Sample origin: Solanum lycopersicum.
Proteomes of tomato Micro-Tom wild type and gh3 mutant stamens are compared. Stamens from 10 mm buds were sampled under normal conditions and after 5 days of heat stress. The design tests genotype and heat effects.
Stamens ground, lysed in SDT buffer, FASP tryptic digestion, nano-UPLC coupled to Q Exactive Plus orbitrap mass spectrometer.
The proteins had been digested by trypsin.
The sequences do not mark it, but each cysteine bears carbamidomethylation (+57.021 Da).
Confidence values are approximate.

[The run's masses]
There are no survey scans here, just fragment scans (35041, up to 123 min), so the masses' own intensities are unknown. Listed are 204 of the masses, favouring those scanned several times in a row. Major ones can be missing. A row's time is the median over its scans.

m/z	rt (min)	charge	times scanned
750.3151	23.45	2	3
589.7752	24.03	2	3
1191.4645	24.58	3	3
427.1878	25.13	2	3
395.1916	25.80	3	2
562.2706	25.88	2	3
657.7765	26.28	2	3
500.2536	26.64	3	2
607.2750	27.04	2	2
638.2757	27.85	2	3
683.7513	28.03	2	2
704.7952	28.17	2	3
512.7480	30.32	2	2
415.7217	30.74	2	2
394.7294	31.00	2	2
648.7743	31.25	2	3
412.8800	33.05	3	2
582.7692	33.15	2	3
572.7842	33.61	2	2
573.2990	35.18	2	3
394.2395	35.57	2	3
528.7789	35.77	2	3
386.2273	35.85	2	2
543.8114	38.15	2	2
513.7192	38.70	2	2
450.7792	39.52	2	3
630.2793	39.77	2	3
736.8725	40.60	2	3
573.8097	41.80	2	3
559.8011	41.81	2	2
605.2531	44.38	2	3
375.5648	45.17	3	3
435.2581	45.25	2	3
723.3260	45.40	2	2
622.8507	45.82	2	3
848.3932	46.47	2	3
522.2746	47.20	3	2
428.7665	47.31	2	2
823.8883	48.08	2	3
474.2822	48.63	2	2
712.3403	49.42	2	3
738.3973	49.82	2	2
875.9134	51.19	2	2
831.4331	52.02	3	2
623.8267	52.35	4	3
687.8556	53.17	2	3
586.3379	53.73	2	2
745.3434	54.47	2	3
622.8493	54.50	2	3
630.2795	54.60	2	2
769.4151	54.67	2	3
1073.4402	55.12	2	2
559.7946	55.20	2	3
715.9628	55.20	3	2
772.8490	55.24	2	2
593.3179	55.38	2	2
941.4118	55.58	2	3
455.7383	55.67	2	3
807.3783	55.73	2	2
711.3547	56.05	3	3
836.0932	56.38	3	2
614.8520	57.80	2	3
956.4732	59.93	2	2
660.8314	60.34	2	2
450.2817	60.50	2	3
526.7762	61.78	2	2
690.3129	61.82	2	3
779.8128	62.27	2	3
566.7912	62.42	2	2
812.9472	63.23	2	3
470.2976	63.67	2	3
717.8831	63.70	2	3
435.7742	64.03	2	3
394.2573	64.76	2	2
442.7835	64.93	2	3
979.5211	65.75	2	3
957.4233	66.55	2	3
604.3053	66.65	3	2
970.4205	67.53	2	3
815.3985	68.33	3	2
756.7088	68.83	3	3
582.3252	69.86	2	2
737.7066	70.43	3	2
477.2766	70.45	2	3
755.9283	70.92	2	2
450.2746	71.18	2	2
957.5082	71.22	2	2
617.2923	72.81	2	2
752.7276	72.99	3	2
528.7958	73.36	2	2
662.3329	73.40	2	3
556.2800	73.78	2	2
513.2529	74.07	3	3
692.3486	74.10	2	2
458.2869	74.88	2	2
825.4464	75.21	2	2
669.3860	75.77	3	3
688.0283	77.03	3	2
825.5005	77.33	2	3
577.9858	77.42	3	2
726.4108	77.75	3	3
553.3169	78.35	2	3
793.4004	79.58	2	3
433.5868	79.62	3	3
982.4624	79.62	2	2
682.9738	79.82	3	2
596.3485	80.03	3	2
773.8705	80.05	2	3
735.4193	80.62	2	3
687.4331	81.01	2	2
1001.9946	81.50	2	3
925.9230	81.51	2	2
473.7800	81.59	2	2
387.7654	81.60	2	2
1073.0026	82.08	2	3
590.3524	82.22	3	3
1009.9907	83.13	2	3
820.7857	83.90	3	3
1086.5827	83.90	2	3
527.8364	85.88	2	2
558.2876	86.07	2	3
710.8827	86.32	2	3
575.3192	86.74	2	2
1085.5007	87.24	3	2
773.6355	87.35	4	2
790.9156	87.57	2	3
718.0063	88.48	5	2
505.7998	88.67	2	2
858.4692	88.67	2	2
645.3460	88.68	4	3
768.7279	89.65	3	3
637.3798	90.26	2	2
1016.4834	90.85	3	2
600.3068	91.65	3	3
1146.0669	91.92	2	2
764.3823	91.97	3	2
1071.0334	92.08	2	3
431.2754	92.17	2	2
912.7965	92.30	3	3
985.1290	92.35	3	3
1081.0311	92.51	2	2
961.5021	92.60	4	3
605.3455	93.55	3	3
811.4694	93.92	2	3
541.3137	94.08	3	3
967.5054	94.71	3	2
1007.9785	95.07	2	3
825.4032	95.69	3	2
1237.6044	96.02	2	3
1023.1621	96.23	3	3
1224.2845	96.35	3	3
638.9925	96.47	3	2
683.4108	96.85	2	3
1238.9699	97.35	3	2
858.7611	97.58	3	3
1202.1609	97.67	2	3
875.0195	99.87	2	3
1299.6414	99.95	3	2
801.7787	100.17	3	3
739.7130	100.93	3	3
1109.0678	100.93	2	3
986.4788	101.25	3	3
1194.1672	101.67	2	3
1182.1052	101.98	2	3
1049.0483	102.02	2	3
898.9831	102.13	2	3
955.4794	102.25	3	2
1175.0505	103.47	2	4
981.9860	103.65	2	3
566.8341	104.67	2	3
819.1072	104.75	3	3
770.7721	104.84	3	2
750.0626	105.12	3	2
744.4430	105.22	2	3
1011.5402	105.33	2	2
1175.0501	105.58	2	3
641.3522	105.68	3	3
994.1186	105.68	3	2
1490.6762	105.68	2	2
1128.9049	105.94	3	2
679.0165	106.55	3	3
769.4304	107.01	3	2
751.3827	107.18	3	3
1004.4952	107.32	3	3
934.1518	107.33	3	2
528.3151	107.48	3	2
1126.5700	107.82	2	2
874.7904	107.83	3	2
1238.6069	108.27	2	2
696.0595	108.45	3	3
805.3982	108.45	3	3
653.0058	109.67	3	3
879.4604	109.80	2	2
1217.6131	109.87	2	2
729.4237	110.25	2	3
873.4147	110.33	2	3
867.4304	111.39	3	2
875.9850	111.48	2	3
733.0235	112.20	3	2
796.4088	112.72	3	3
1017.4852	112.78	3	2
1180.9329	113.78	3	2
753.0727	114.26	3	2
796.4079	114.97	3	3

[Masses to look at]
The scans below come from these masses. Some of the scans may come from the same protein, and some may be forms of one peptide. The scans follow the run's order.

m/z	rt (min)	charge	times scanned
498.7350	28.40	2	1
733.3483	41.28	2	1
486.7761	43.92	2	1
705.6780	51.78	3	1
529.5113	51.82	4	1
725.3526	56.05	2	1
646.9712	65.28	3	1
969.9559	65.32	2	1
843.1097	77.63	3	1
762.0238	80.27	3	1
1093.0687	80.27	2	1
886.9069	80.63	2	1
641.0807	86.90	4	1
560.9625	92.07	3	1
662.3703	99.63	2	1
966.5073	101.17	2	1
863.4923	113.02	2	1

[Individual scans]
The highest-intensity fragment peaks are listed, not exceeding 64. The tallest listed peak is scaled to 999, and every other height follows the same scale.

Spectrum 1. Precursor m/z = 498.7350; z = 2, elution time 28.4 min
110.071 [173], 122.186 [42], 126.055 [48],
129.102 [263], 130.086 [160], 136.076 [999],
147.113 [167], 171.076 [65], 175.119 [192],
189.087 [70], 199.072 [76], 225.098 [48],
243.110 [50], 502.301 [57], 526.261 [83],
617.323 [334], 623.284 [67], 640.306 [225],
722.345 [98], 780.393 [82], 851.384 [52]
Marked peaks:
147.113  y1
502.301  y4
617.323  y5
780.393  y6
129.102  y1-H2O
130.086  y1-NH3
199.072  b2-H2O
189.087  a2
243.110  internal NQ
136.076  imm. Y
Proposed sequence: ESYDNQLK [95%]
Protein: Hexosyltransferase (LOC101246582, A0A3Q7F9I6)

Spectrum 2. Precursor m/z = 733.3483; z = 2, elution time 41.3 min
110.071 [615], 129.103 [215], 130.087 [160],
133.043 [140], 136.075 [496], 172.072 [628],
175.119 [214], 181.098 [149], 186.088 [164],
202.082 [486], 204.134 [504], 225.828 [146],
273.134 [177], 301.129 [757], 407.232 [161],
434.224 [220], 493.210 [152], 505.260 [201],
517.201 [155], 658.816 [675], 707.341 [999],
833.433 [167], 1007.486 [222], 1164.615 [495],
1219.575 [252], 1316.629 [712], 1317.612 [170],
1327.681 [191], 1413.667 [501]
Marked peaks:
204.134  y2
434.224  y4
505.260  y5
833.433  y8
202.082  b2
129.103  y1-H2O
130.087  y1-NH3
Proposed sequence: SNNGLM[Oxidation]NTLATEGK [90%]
Protein: FAS1 domain-containing protein (LOC101260248, A0A3Q7HCZ8)

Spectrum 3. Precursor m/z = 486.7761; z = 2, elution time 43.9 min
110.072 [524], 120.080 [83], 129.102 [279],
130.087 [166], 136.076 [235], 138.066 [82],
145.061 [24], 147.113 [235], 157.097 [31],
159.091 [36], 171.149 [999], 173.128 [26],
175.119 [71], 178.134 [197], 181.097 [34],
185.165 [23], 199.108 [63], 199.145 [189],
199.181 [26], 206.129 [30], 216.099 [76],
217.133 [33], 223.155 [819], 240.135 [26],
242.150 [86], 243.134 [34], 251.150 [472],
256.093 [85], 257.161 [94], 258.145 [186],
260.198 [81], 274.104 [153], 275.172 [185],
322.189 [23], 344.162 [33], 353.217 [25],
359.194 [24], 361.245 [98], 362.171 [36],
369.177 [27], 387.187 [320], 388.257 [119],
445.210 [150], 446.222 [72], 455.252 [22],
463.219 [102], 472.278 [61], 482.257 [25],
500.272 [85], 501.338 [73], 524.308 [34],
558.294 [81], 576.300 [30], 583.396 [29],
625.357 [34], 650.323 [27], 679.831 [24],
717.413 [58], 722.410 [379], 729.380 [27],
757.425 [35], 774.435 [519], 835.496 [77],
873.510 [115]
Marked peaks:
147.113  y1
260.198  y2
361.245  y3
524.308  y4
625.357  y5
722.410  y6
835.496  y7
251.150  b2
129.102  y1-H2O
130.087  y1-NH3
223.155  a2
344.162  internal PTY-H2O
362.171  internal PTY
463.219  internal PTYT
576.300  internal PTYTL
110.072  imm. H
136.076  imm. Y
Proposed sequence: HLPTYTLK [90%]
Protein: FAS1 domain-containing protein (LOC101260248, A0A3Q7HCZ8)
Probably co-isolated: VVGSELIQK (2+, m/z 486.79): b2 199.145, y2 275.172, y3 388.257, y4 501.338, y6 717.413, y7 774.435, y8 873.510

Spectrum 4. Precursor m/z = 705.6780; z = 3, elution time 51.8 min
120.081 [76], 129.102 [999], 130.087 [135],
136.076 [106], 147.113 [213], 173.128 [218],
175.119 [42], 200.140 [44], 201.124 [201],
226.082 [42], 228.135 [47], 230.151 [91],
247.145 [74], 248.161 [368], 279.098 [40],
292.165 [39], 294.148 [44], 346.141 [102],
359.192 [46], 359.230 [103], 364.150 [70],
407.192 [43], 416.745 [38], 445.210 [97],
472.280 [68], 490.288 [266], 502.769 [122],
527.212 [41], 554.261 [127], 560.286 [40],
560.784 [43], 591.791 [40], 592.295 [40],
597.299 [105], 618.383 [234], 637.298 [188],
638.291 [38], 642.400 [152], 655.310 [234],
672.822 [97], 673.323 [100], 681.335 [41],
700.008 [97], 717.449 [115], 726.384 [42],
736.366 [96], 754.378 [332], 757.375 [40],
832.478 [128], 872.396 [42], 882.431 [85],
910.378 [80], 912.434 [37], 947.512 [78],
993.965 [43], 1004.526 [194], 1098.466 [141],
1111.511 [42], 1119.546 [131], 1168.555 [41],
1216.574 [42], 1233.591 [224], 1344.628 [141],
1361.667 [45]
Marked peaks:
147.113  y1
248.161  y2
490.288  y4
618.383  y5
717.449  y6
359.230  y6(2+)
832.478  y7
416.745  y7(2+)
947.512  y8
1004.526  y9
502.769  y9(2+)
1119.546  y10
560.286  y10(2+)
1233.591  y11
1361.667  y12
681.335  y12(2+)
912.434  y16(2+)
993.965  y17(2+)
292.165  b2
407.192  b3
554.261  b4
655.310  b5
754.378  b6
882.431  b7
1111.511  b9
129.102  y1-H2O
130.087  y1-NH3
230.151  y2-H2O
359.192  y3-H2O
472.280  y4-H2O
1216.574  y11-NH3
1344.628  y12-NH3
672.822  y12-NH3(2+)
637.298  b5-H2O
638.291  b5-NH3
736.366  b6-H2O
726.384  a6
700.008  precursor-NH3(3+)
173.128  internal TV-CO
200.140  internal VQ-CO
201.124  internal TV
228.135  internal VQ
279.098  internal YD
346.141  internal DFT-H2O
364.150  internal DFT
527.212  internal YDFT
120.081  imm. F
136.076  imm. Y
560.784  y10(2+) M+1
673.323  y12-NH3(2+) M+1
Proposed sequence: KYDFTVQNDGDDVKLETK [99%]
Protein: FAS1 domain-containing protein (LOC101260248, A0A3Q7HCZ8)

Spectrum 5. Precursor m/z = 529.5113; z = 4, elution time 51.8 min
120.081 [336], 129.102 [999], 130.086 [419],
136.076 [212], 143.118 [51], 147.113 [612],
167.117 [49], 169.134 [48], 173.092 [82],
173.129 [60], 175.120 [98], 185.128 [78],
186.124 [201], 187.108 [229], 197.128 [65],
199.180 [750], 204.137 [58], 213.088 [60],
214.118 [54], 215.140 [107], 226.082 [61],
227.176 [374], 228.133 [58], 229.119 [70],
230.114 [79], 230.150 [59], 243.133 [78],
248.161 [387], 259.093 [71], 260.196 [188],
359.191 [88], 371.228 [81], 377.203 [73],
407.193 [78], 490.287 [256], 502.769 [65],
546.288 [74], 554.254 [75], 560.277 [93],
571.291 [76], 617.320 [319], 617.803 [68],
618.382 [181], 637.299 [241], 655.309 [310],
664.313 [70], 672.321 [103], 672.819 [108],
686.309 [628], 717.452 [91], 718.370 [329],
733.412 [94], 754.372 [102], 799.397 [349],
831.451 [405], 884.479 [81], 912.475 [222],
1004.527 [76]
The same neutral mass as scan 4, in a different charge state and at about the same time. The peaks in common include scan 4's y1, y2, y4, y5, y6, y9, y9(2+) and y10(2+).
Marked peaks:
147.113  y1
248.161  y2
377.203  y3
490.287  y4
618.382  y5
717.452  y6
1004.527  y9
502.769  y9(2+)
560.277  y10(2+)
407.193  b3
655.309  b5
754.372  b6
129.102  y1-H2O
130.086  y1-NH3
230.150  y2-H2O
359.191  y3-H2O
672.321  y12-H2O(2+)
672.819  y12-NH3(2+)
637.299  b5-H2O
371.228  internal KLE
120.081  imm. F
136.076  imm. Y
Proposed sequence: KYDFTVQNDGDDVKLETK [99%]
Protein: FAS1 domain-containing protein (LOC101260248, A0A3Q7HCZ8)

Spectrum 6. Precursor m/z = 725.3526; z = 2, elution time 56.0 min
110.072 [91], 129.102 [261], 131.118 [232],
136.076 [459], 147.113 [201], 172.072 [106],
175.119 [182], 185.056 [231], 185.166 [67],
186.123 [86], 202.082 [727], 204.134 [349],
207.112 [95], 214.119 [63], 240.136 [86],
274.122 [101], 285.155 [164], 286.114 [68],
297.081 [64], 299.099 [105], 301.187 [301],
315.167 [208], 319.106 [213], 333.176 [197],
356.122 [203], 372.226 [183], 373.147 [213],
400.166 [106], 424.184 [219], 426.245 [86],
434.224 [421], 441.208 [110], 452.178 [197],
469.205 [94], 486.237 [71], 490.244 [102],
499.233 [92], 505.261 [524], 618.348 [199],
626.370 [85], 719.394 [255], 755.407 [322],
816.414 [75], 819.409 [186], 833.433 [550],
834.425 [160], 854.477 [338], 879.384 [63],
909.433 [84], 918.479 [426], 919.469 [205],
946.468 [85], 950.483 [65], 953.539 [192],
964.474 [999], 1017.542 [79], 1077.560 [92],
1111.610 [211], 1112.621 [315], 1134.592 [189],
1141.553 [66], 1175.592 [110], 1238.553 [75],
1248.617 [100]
Compared with scan 2, the neutral mass is about 15.99 Da lighter. Shared peaks include scan 2's b2, y2, y4, y5 and y8.
Marked peaks:
147.113  y1
204.134  y2
333.176  y3
434.224  y4
505.261  y5
618.348  y6
719.394  y7
833.433  y8
964.474  y9
1077.560  y10
1134.592  y11
1248.617  y12
202.082  b2
373.147  b4
129.102  y1-H2O
186.123  y2-H2O
315.167  y3-H2O
816.414  y8-NH3
946.468  y9-H2O
185.056  b2-NH3
299.099  b3-NH3
356.122  b4-NH3
469.205  b5-NH3
172.072  internal NG
285.155  internal NGL
286.114  internal NNG
Proposed sequence: SNNGLMNTLATEGK [99%]
Protein: FAS1 domain-containing protein (LOC101260248, A0A3Q7HCZ8)

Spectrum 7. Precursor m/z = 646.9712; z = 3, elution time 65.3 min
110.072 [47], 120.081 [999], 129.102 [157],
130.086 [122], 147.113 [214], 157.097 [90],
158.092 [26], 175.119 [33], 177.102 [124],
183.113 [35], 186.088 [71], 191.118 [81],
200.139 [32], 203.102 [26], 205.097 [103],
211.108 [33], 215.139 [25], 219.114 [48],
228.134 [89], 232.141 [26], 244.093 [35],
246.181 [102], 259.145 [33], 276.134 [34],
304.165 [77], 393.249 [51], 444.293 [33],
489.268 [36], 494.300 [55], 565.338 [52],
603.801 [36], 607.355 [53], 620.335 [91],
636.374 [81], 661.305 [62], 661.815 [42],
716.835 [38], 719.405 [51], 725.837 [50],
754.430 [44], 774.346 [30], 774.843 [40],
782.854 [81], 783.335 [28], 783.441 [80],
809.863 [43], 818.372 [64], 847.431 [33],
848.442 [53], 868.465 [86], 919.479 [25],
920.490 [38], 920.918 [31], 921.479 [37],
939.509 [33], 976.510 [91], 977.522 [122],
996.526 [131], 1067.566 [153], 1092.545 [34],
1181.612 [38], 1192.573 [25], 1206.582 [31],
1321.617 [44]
Marked peaks:
147.113  y1
246.181  y2
393.249  y3
494.300  y4
565.338  y5
636.374  y6
783.441  y7
920.490  y8
977.522  y9
489.268  y9(2+)
1092.545  y10
1206.582  y11
603.801  y11(2+)
1321.617  y12
661.305  y12(2+)
725.837  y13(2+)
782.854  y14(2+)
818.372  y15(2+)
157.097  b2
304.165  b3
130.086  y1-NH3
716.835  y13-H2O(2+)
774.346  y14-NH3(2+)
809.863  y15-NH3(2+)
129.102  a2
158.092  internal AN-CO
177.102  internal GF-CO
186.088  internal AN
191.118  internal FA-CO
205.097  internal GF
219.114  internal FA
244.093  internal NE
276.134  internal GFA
110.072  imm. H
120.081  imm. F
774.843  y14-NH3(2+) M+1
Proposed sequence: VGFANEDNDGHFAATFVK [99%]
Protein: FAS1 domain-containing protein (LOC101260248, A0A3Q7HCZ8)

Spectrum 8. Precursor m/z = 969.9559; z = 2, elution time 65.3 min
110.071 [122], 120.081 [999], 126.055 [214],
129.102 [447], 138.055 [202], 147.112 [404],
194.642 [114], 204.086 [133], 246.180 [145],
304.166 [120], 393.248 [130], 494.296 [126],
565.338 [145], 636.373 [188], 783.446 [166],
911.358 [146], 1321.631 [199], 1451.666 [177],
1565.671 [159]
Same neutral mass as scan 7, in a different charge state and at about the same time. Shared peaks include that scan's y1, y2, y3, y4, y5, y6, y7 and y12.
Marked peaks:
147.112  y1
246.180  y2
393.248  y3
494.296  y4
565.338  y5
636.373  y6
783.446  y7
1321.631  y12
304.166  b3
129.102  a2
110.071  imm. H
120.081  imm. F
Proposed sequence: VGFANEDNDGHFAATFVK [99%]
Protein: FAS1 domain-containing protein (LOC101260248, A0A3Q7HCZ8)

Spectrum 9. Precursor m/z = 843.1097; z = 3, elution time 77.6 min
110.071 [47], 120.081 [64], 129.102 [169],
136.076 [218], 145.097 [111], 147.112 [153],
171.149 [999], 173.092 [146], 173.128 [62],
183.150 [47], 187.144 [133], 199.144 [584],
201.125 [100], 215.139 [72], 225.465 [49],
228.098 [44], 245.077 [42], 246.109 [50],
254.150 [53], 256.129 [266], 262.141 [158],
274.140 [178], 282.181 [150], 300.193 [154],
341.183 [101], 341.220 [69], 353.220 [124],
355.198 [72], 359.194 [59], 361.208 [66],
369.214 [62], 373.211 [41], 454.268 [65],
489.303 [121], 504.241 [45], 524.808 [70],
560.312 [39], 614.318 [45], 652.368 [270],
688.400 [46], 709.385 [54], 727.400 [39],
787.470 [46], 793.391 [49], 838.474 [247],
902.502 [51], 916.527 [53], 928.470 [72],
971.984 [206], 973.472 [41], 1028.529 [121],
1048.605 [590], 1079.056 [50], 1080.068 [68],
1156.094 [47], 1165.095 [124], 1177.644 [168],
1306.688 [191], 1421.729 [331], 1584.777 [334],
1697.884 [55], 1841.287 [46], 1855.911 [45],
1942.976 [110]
Marked peaks:
147.112  y1
262.141  y2
361.208  y3
489.303  y4
652.368  y5
838.474  y7
1048.605  y9
524.808  y9(2+)
1177.644  y10
1306.688  y11
1421.729  y12
1584.777  y13
1697.884  y14
1855.911  y16
928.470  y16(2+)
1942.976  y17
971.984  y17(2+)
1028.529  y18(2+)
1079.056  y19(2+)
1165.095  y21(2+)
199.144  b2
300.193  b3
129.102  y1-H2O
1156.094  y21-H2O(2+)
282.181  b3-H2O
353.220  b4-H2O
454.268  b5-H2O
171.149  a2
145.097  internal TA-CO
173.092  internal TA
173.128  internal VT-CO
187.144  internal TI-CO
201.125  internal VT
215.139  internal TI
228.098  internal SGT-H2O
245.077  internal DE
246.109  internal SGT
256.129  internal TAT-H2O
274.140  internal TAT
359.194  internal TISG
373.211  internal VTAT
560.312  internal PLSVY
688.400  internal PLSVYK
136.076  imm. Y
Proposed sequence: VVTATISGTLYDEEPLSVYKVDK [99%]
Protein: FAS1 domain-containing protein (LOC101260248, A0A3Q7HCZ8)

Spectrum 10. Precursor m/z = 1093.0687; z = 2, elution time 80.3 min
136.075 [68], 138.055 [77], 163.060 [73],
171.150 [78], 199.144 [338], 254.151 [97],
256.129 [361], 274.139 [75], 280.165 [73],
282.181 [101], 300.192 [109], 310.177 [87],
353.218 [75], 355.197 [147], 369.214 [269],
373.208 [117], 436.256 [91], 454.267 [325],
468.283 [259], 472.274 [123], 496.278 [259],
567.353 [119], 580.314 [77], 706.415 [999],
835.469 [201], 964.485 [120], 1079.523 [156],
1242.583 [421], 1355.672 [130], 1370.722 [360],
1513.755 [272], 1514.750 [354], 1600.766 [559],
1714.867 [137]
Against scan 9, the neutral mass is about 342.18 Da lighter. The peaks in common include that scan's b2 and b3. Moved by the same mass: that scan's y5 to 310.177 (y2 here), y7 to 496.278 (y4 here), y9 to 706.415 (y6 here), y10 to 835.469 (y7 here), y11 to 964.485 (y8 here).
Marked peaks:
310.177  y2
496.278  y4
706.415  y6
835.469  y7
964.485  y8
1079.523  y9
1242.583  y10
1355.672  y11
1513.755  y13
1600.766  y14
199.144  b2
300.192  b3
472.274  b5
282.181  b3-H2O
353.218  b4-H2O
454.267  b5-H2O
567.353  b6-H2O
171.150  a2
256.129  internal TAT-H2O
274.139  internal TAT
373.208  internal VTAT
136.075  imm. Y
1514.750  y13 M+1
Proposed sequence: VVTATISGTLYDEEPLSVYK [99%]
Protein: FAS1 domain-containing protein (LOC101260248, A0A3Q7HCZ8)

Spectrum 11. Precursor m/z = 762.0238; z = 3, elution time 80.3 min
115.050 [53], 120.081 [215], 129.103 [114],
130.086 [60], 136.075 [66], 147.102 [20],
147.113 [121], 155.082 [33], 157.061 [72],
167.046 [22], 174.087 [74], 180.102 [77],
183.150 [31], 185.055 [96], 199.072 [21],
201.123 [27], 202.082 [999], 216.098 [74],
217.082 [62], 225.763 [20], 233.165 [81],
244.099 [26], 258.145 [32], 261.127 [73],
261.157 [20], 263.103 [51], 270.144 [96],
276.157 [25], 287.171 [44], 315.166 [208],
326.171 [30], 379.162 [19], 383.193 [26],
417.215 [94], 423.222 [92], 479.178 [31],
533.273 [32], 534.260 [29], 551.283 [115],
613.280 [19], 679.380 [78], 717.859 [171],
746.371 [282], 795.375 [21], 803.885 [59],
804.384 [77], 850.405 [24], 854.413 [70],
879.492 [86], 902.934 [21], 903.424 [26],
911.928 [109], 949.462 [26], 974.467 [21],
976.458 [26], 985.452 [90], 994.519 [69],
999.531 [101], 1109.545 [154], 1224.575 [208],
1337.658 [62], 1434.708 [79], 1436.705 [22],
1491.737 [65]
Marked peaks:
147.113  y1
276.157  y2
423.222  y3
551.283  y4
679.380  y5
879.492  y7
994.519  y8
1109.545  y9
1224.575  y10
1337.658  y11
1434.708  y12
717.859  y12(2+)
1491.737  y13
746.371  y13(2+)
803.885  y14(2+)
854.413  y15(2+)
911.928  y16(2+)
985.452  y17(2+)
202.082  b2
315.166  b3
129.103  y1-H2O
130.086  y1-NH3
258.145  y2-H2O
533.273  y4-H2O
534.260  y4-NH3
795.375  y14-NH3(2+)
976.458  y17-H2O(2+)
185.055  b2-NH3
174.087  a2
287.171  a3
155.082  internal GP
199.072  internal DT-H2O
201.123  internal SL
217.082  internal DT
263.103  internal FD
326.171  internal PLD
383.193  internal DGPL
479.178  internal FDTD
120.081  imm. F
804.384  y14(2+) M+1
Proposed sequence: SNLFDTDGPLDDDSLKQFEK [99%]
Protein: Hexosyltransferase (LOC101246582, A0A3Q7F9I6)

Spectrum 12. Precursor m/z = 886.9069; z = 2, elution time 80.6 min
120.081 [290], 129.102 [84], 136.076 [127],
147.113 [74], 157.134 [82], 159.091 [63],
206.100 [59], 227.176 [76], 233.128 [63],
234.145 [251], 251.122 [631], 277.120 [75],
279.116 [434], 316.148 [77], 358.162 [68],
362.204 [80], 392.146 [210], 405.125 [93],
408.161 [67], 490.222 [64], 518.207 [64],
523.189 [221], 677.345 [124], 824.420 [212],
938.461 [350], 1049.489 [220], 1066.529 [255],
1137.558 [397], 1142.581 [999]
Marked peaks:
147.113  y1
234.145  y2
362.204  y3
677.345  y6
824.420  y7
938.461  y8
1066.529  y9
1137.558  y10
279.116  b2
408.161  b3
523.189  b4
129.102  y1-H2O
1049.489  y9-NH3
251.122  a2
277.120  internal FE
358.162  internal EDL
392.146  internal FED
120.081  imm. F
Proposed sequence: MFEDLAQNFSDLQSK [90%]
Protein: Hexosyltransferase (LOC101246582, A0A3Q7F9I6)

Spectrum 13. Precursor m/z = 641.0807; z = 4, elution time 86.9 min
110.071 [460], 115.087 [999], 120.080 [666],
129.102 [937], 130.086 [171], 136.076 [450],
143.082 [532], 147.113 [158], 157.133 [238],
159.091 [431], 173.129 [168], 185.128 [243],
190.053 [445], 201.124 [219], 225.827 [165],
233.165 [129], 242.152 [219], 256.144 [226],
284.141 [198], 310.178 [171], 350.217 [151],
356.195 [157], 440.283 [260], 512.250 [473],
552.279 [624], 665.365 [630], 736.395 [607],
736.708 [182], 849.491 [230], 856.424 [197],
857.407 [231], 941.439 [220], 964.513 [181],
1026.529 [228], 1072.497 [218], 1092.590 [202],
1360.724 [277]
Marked peaks:
147.113  y1
310.178  y2
552.279  y4
665.365  y5
736.395  y6
849.491  y7
964.513  y8
1360.724  y11
143.082  b2
242.152  b3
941.439  b9
1072.497  b10
856.424  b15(2+)
129.102  y1-H2O
130.086  y1-NH3
115.087  a2
157.133  internal IA-CO
185.128  internal IA
256.144  internal PW-CO
284.141  internal PW
350.217  internal VIH
356.195  internal LNQ
512.250  internal PWLD
110.071  imm. H
136.076  imm. Y
159.091  imm. W
Proposed sequence: AAVIHYNGDMKPWLDIALNQYK picked at isotope +1 [99%]
Protein: Hexosyltransferase (LOC101246582, A0A3Q7F9I6)

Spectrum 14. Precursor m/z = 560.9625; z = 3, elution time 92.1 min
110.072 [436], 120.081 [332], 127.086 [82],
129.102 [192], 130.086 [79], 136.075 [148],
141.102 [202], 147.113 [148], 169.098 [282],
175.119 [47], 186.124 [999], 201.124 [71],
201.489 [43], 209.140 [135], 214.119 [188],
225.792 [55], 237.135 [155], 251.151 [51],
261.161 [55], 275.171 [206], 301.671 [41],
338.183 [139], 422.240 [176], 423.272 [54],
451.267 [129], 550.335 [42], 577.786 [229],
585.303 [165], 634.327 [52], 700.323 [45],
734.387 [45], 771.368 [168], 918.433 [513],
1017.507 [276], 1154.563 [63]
Marked peaks:
147.113  y1
275.171  y3
422.240  y4
585.303  y5
771.368  y7
918.433  y8
1017.507  y9
1154.563  y10
577.786  y10(2+)
634.327  y11(2+)
734.387  y13(2+)
214.119  b2
129.102  y1-H2O
130.086  y1-NH3
201.124  y2-NH3
186.124  a2
209.140  internal HV-CO
237.135  internal HV
251.151  internal LH
338.183  internal SLH
451.267  internal LSLH
110.072  imm. H
120.081  imm. F
136.075  imm. Y
Proposed sequence: NVLSLHVFADYFGAK [99%]
Protein: FAS1 domain-containing protein (LOC101260248, A0A3Q7HCZ8)

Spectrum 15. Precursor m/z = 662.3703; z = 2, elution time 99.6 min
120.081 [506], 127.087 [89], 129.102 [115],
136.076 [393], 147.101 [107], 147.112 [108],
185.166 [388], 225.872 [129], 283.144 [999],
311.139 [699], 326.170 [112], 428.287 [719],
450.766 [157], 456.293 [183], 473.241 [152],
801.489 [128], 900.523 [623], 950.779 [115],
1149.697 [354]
Marked peaks:
147.112  y1
428.287  y4
900.523  y8
450.766  y8(2+)
311.139  b2
129.102  y1-H2O
283.144  a2
326.170  internal PEV
473.241  internal PEVF
120.081  imm. F
136.076  imm. Y
Proposed sequence: FYIPEVFPALK [90%]
Protein: a variant or close relative of Hexosyltransferase (LOC101246582, A0A3Q7F9I6)

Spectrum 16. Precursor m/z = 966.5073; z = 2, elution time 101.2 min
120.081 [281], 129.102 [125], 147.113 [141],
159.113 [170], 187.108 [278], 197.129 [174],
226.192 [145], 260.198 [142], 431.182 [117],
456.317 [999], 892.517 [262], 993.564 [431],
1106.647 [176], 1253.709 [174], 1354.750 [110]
Marked peaks:
147.113  y1
260.198  y2
456.317  y4
892.517  y8
993.564  y9
1106.647  y10
1253.709  y11
187.108  b2
431.182  b4
129.102  y1-H2O
159.113  a2
197.129  internal VP
120.081  imm. F
Proposed sequence: SVEDFTFLTSSYVPVLK [99%]
Protein: Hexosyltransferase (LOC101246582, A0A3Q7F9I6)

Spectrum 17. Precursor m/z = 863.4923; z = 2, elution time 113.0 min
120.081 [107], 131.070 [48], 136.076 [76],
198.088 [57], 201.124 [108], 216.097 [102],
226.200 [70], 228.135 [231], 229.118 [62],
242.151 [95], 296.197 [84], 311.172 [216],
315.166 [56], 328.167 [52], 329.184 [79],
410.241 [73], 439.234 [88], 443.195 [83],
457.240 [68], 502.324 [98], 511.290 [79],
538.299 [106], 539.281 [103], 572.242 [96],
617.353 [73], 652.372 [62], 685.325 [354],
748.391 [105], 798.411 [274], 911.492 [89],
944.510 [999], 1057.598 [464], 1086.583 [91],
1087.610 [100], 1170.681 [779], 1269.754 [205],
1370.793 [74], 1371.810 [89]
Marked peaks:
502.324  y4
617.353  y5
748.391  y6
944.510  y8
1057.598  y9
1170.681  y10
1269.754  y11
1370.793  y12
242.151  b3
457.240  b5
439.234  b5-H2O
538.299  b6-H2O
539.281  b6-NH3
652.372  b7-NH3
198.088  internal NT-H2O
201.124  internal TV
216.097  internal NT
228.135  internal LN
311.172  internal LNT-H2O
315.166  internal NTV
328.167  internal PVM
329.184  internal LNT
443.195  internal PVMD
572.242  internal PVMDE
685.325  internal PVMDEL
Proposed sequence: GALNTVILPVMDELIK [99%]
Protein: Adenylosuccinate lyase (A0A3Q7I041)

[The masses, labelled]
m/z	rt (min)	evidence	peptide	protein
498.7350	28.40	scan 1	ESYDNQLK	Hexosyltransferase (A0A3Q7F9I6)
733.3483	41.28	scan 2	SNNGLM[Oxidation]NTLATEGK	FAS1 domain-containing protein (A0A3Q7HCZ8)
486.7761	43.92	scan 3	HLPTYTLK	FAS1 domain-containing protein (A0A3Q7HCZ8)
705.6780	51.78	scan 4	KYDFTVQNDGDDVKLETK	FAS1 domain-containing protein (A0A3Q7HCZ8)
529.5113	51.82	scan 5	KYDFTVQNDGDDVKLETK	FAS1 domain-containing protein (A0A3Q7HCZ8)
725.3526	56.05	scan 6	SNNGLMNTLATEGK	FAS1 domain-containing protein (A0A3Q7HCZ8)
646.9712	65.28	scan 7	VGFANEDNDGHFAATFVK	FAS1 domain-containing protein (A0A3Q7HCZ8)
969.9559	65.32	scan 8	VGFANEDNDGHFAATFVK	FAS1 domain-containing protein (A0A3Q7HCZ8)
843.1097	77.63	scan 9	VVTATISGTLYDEEPLSVYKVDK	FAS1 domain-containing protein (A0A3Q7HCZ8)
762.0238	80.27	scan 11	SNLFDTDGPLDDDSLKQFEK	Hexosyltransferase (A0A3Q7F9I6)
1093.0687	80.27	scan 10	VVTATISGTLYDEEPLSVYK	FAS1 domain-containing protein (A0A3Q7HCZ8)
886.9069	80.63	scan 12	MFEDLAQNFSDLQSK	Hexosyltransferase (A0A3Q7F9I6)
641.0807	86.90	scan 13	AAVIHYNGDMKPWLDIALNQYK picked at isotope +1	Hexosyltransferase (A0A3Q7F9I6)
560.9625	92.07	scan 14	NVLSLHVFADYFGAK	FAS1 domain-containing protein (A0A3Q7HCZ8)
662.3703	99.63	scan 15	FYIPEVFPALK	a variant or close relative of Hexosyltransferase (A0A3Q7F9I6)
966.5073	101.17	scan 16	SVEDFTFLTSSYVPVLK	Hexosyltransferase (A0A3Q7F9I6)
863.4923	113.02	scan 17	GALNTVILPVMDELIK	Adenylosuccinate lyase (A0A3Q7I041)

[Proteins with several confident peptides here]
- Scans 1, 11, 12, 13, 15 and 16: 6 peptides of Hexosyltransferase (LOC101246582, A0A3Q7F9I6) or of its close relatives.
- Scans 2, 3, 4, 5, 6, 7, 8, 9, 10 and 14: 7 peptides of FAS1 domain-containing protein (LOC101260248, A0A3Q7HCZ8). These scans cover residues 77-99, 138-155, 269-282 and 284-324 of its 409 residues.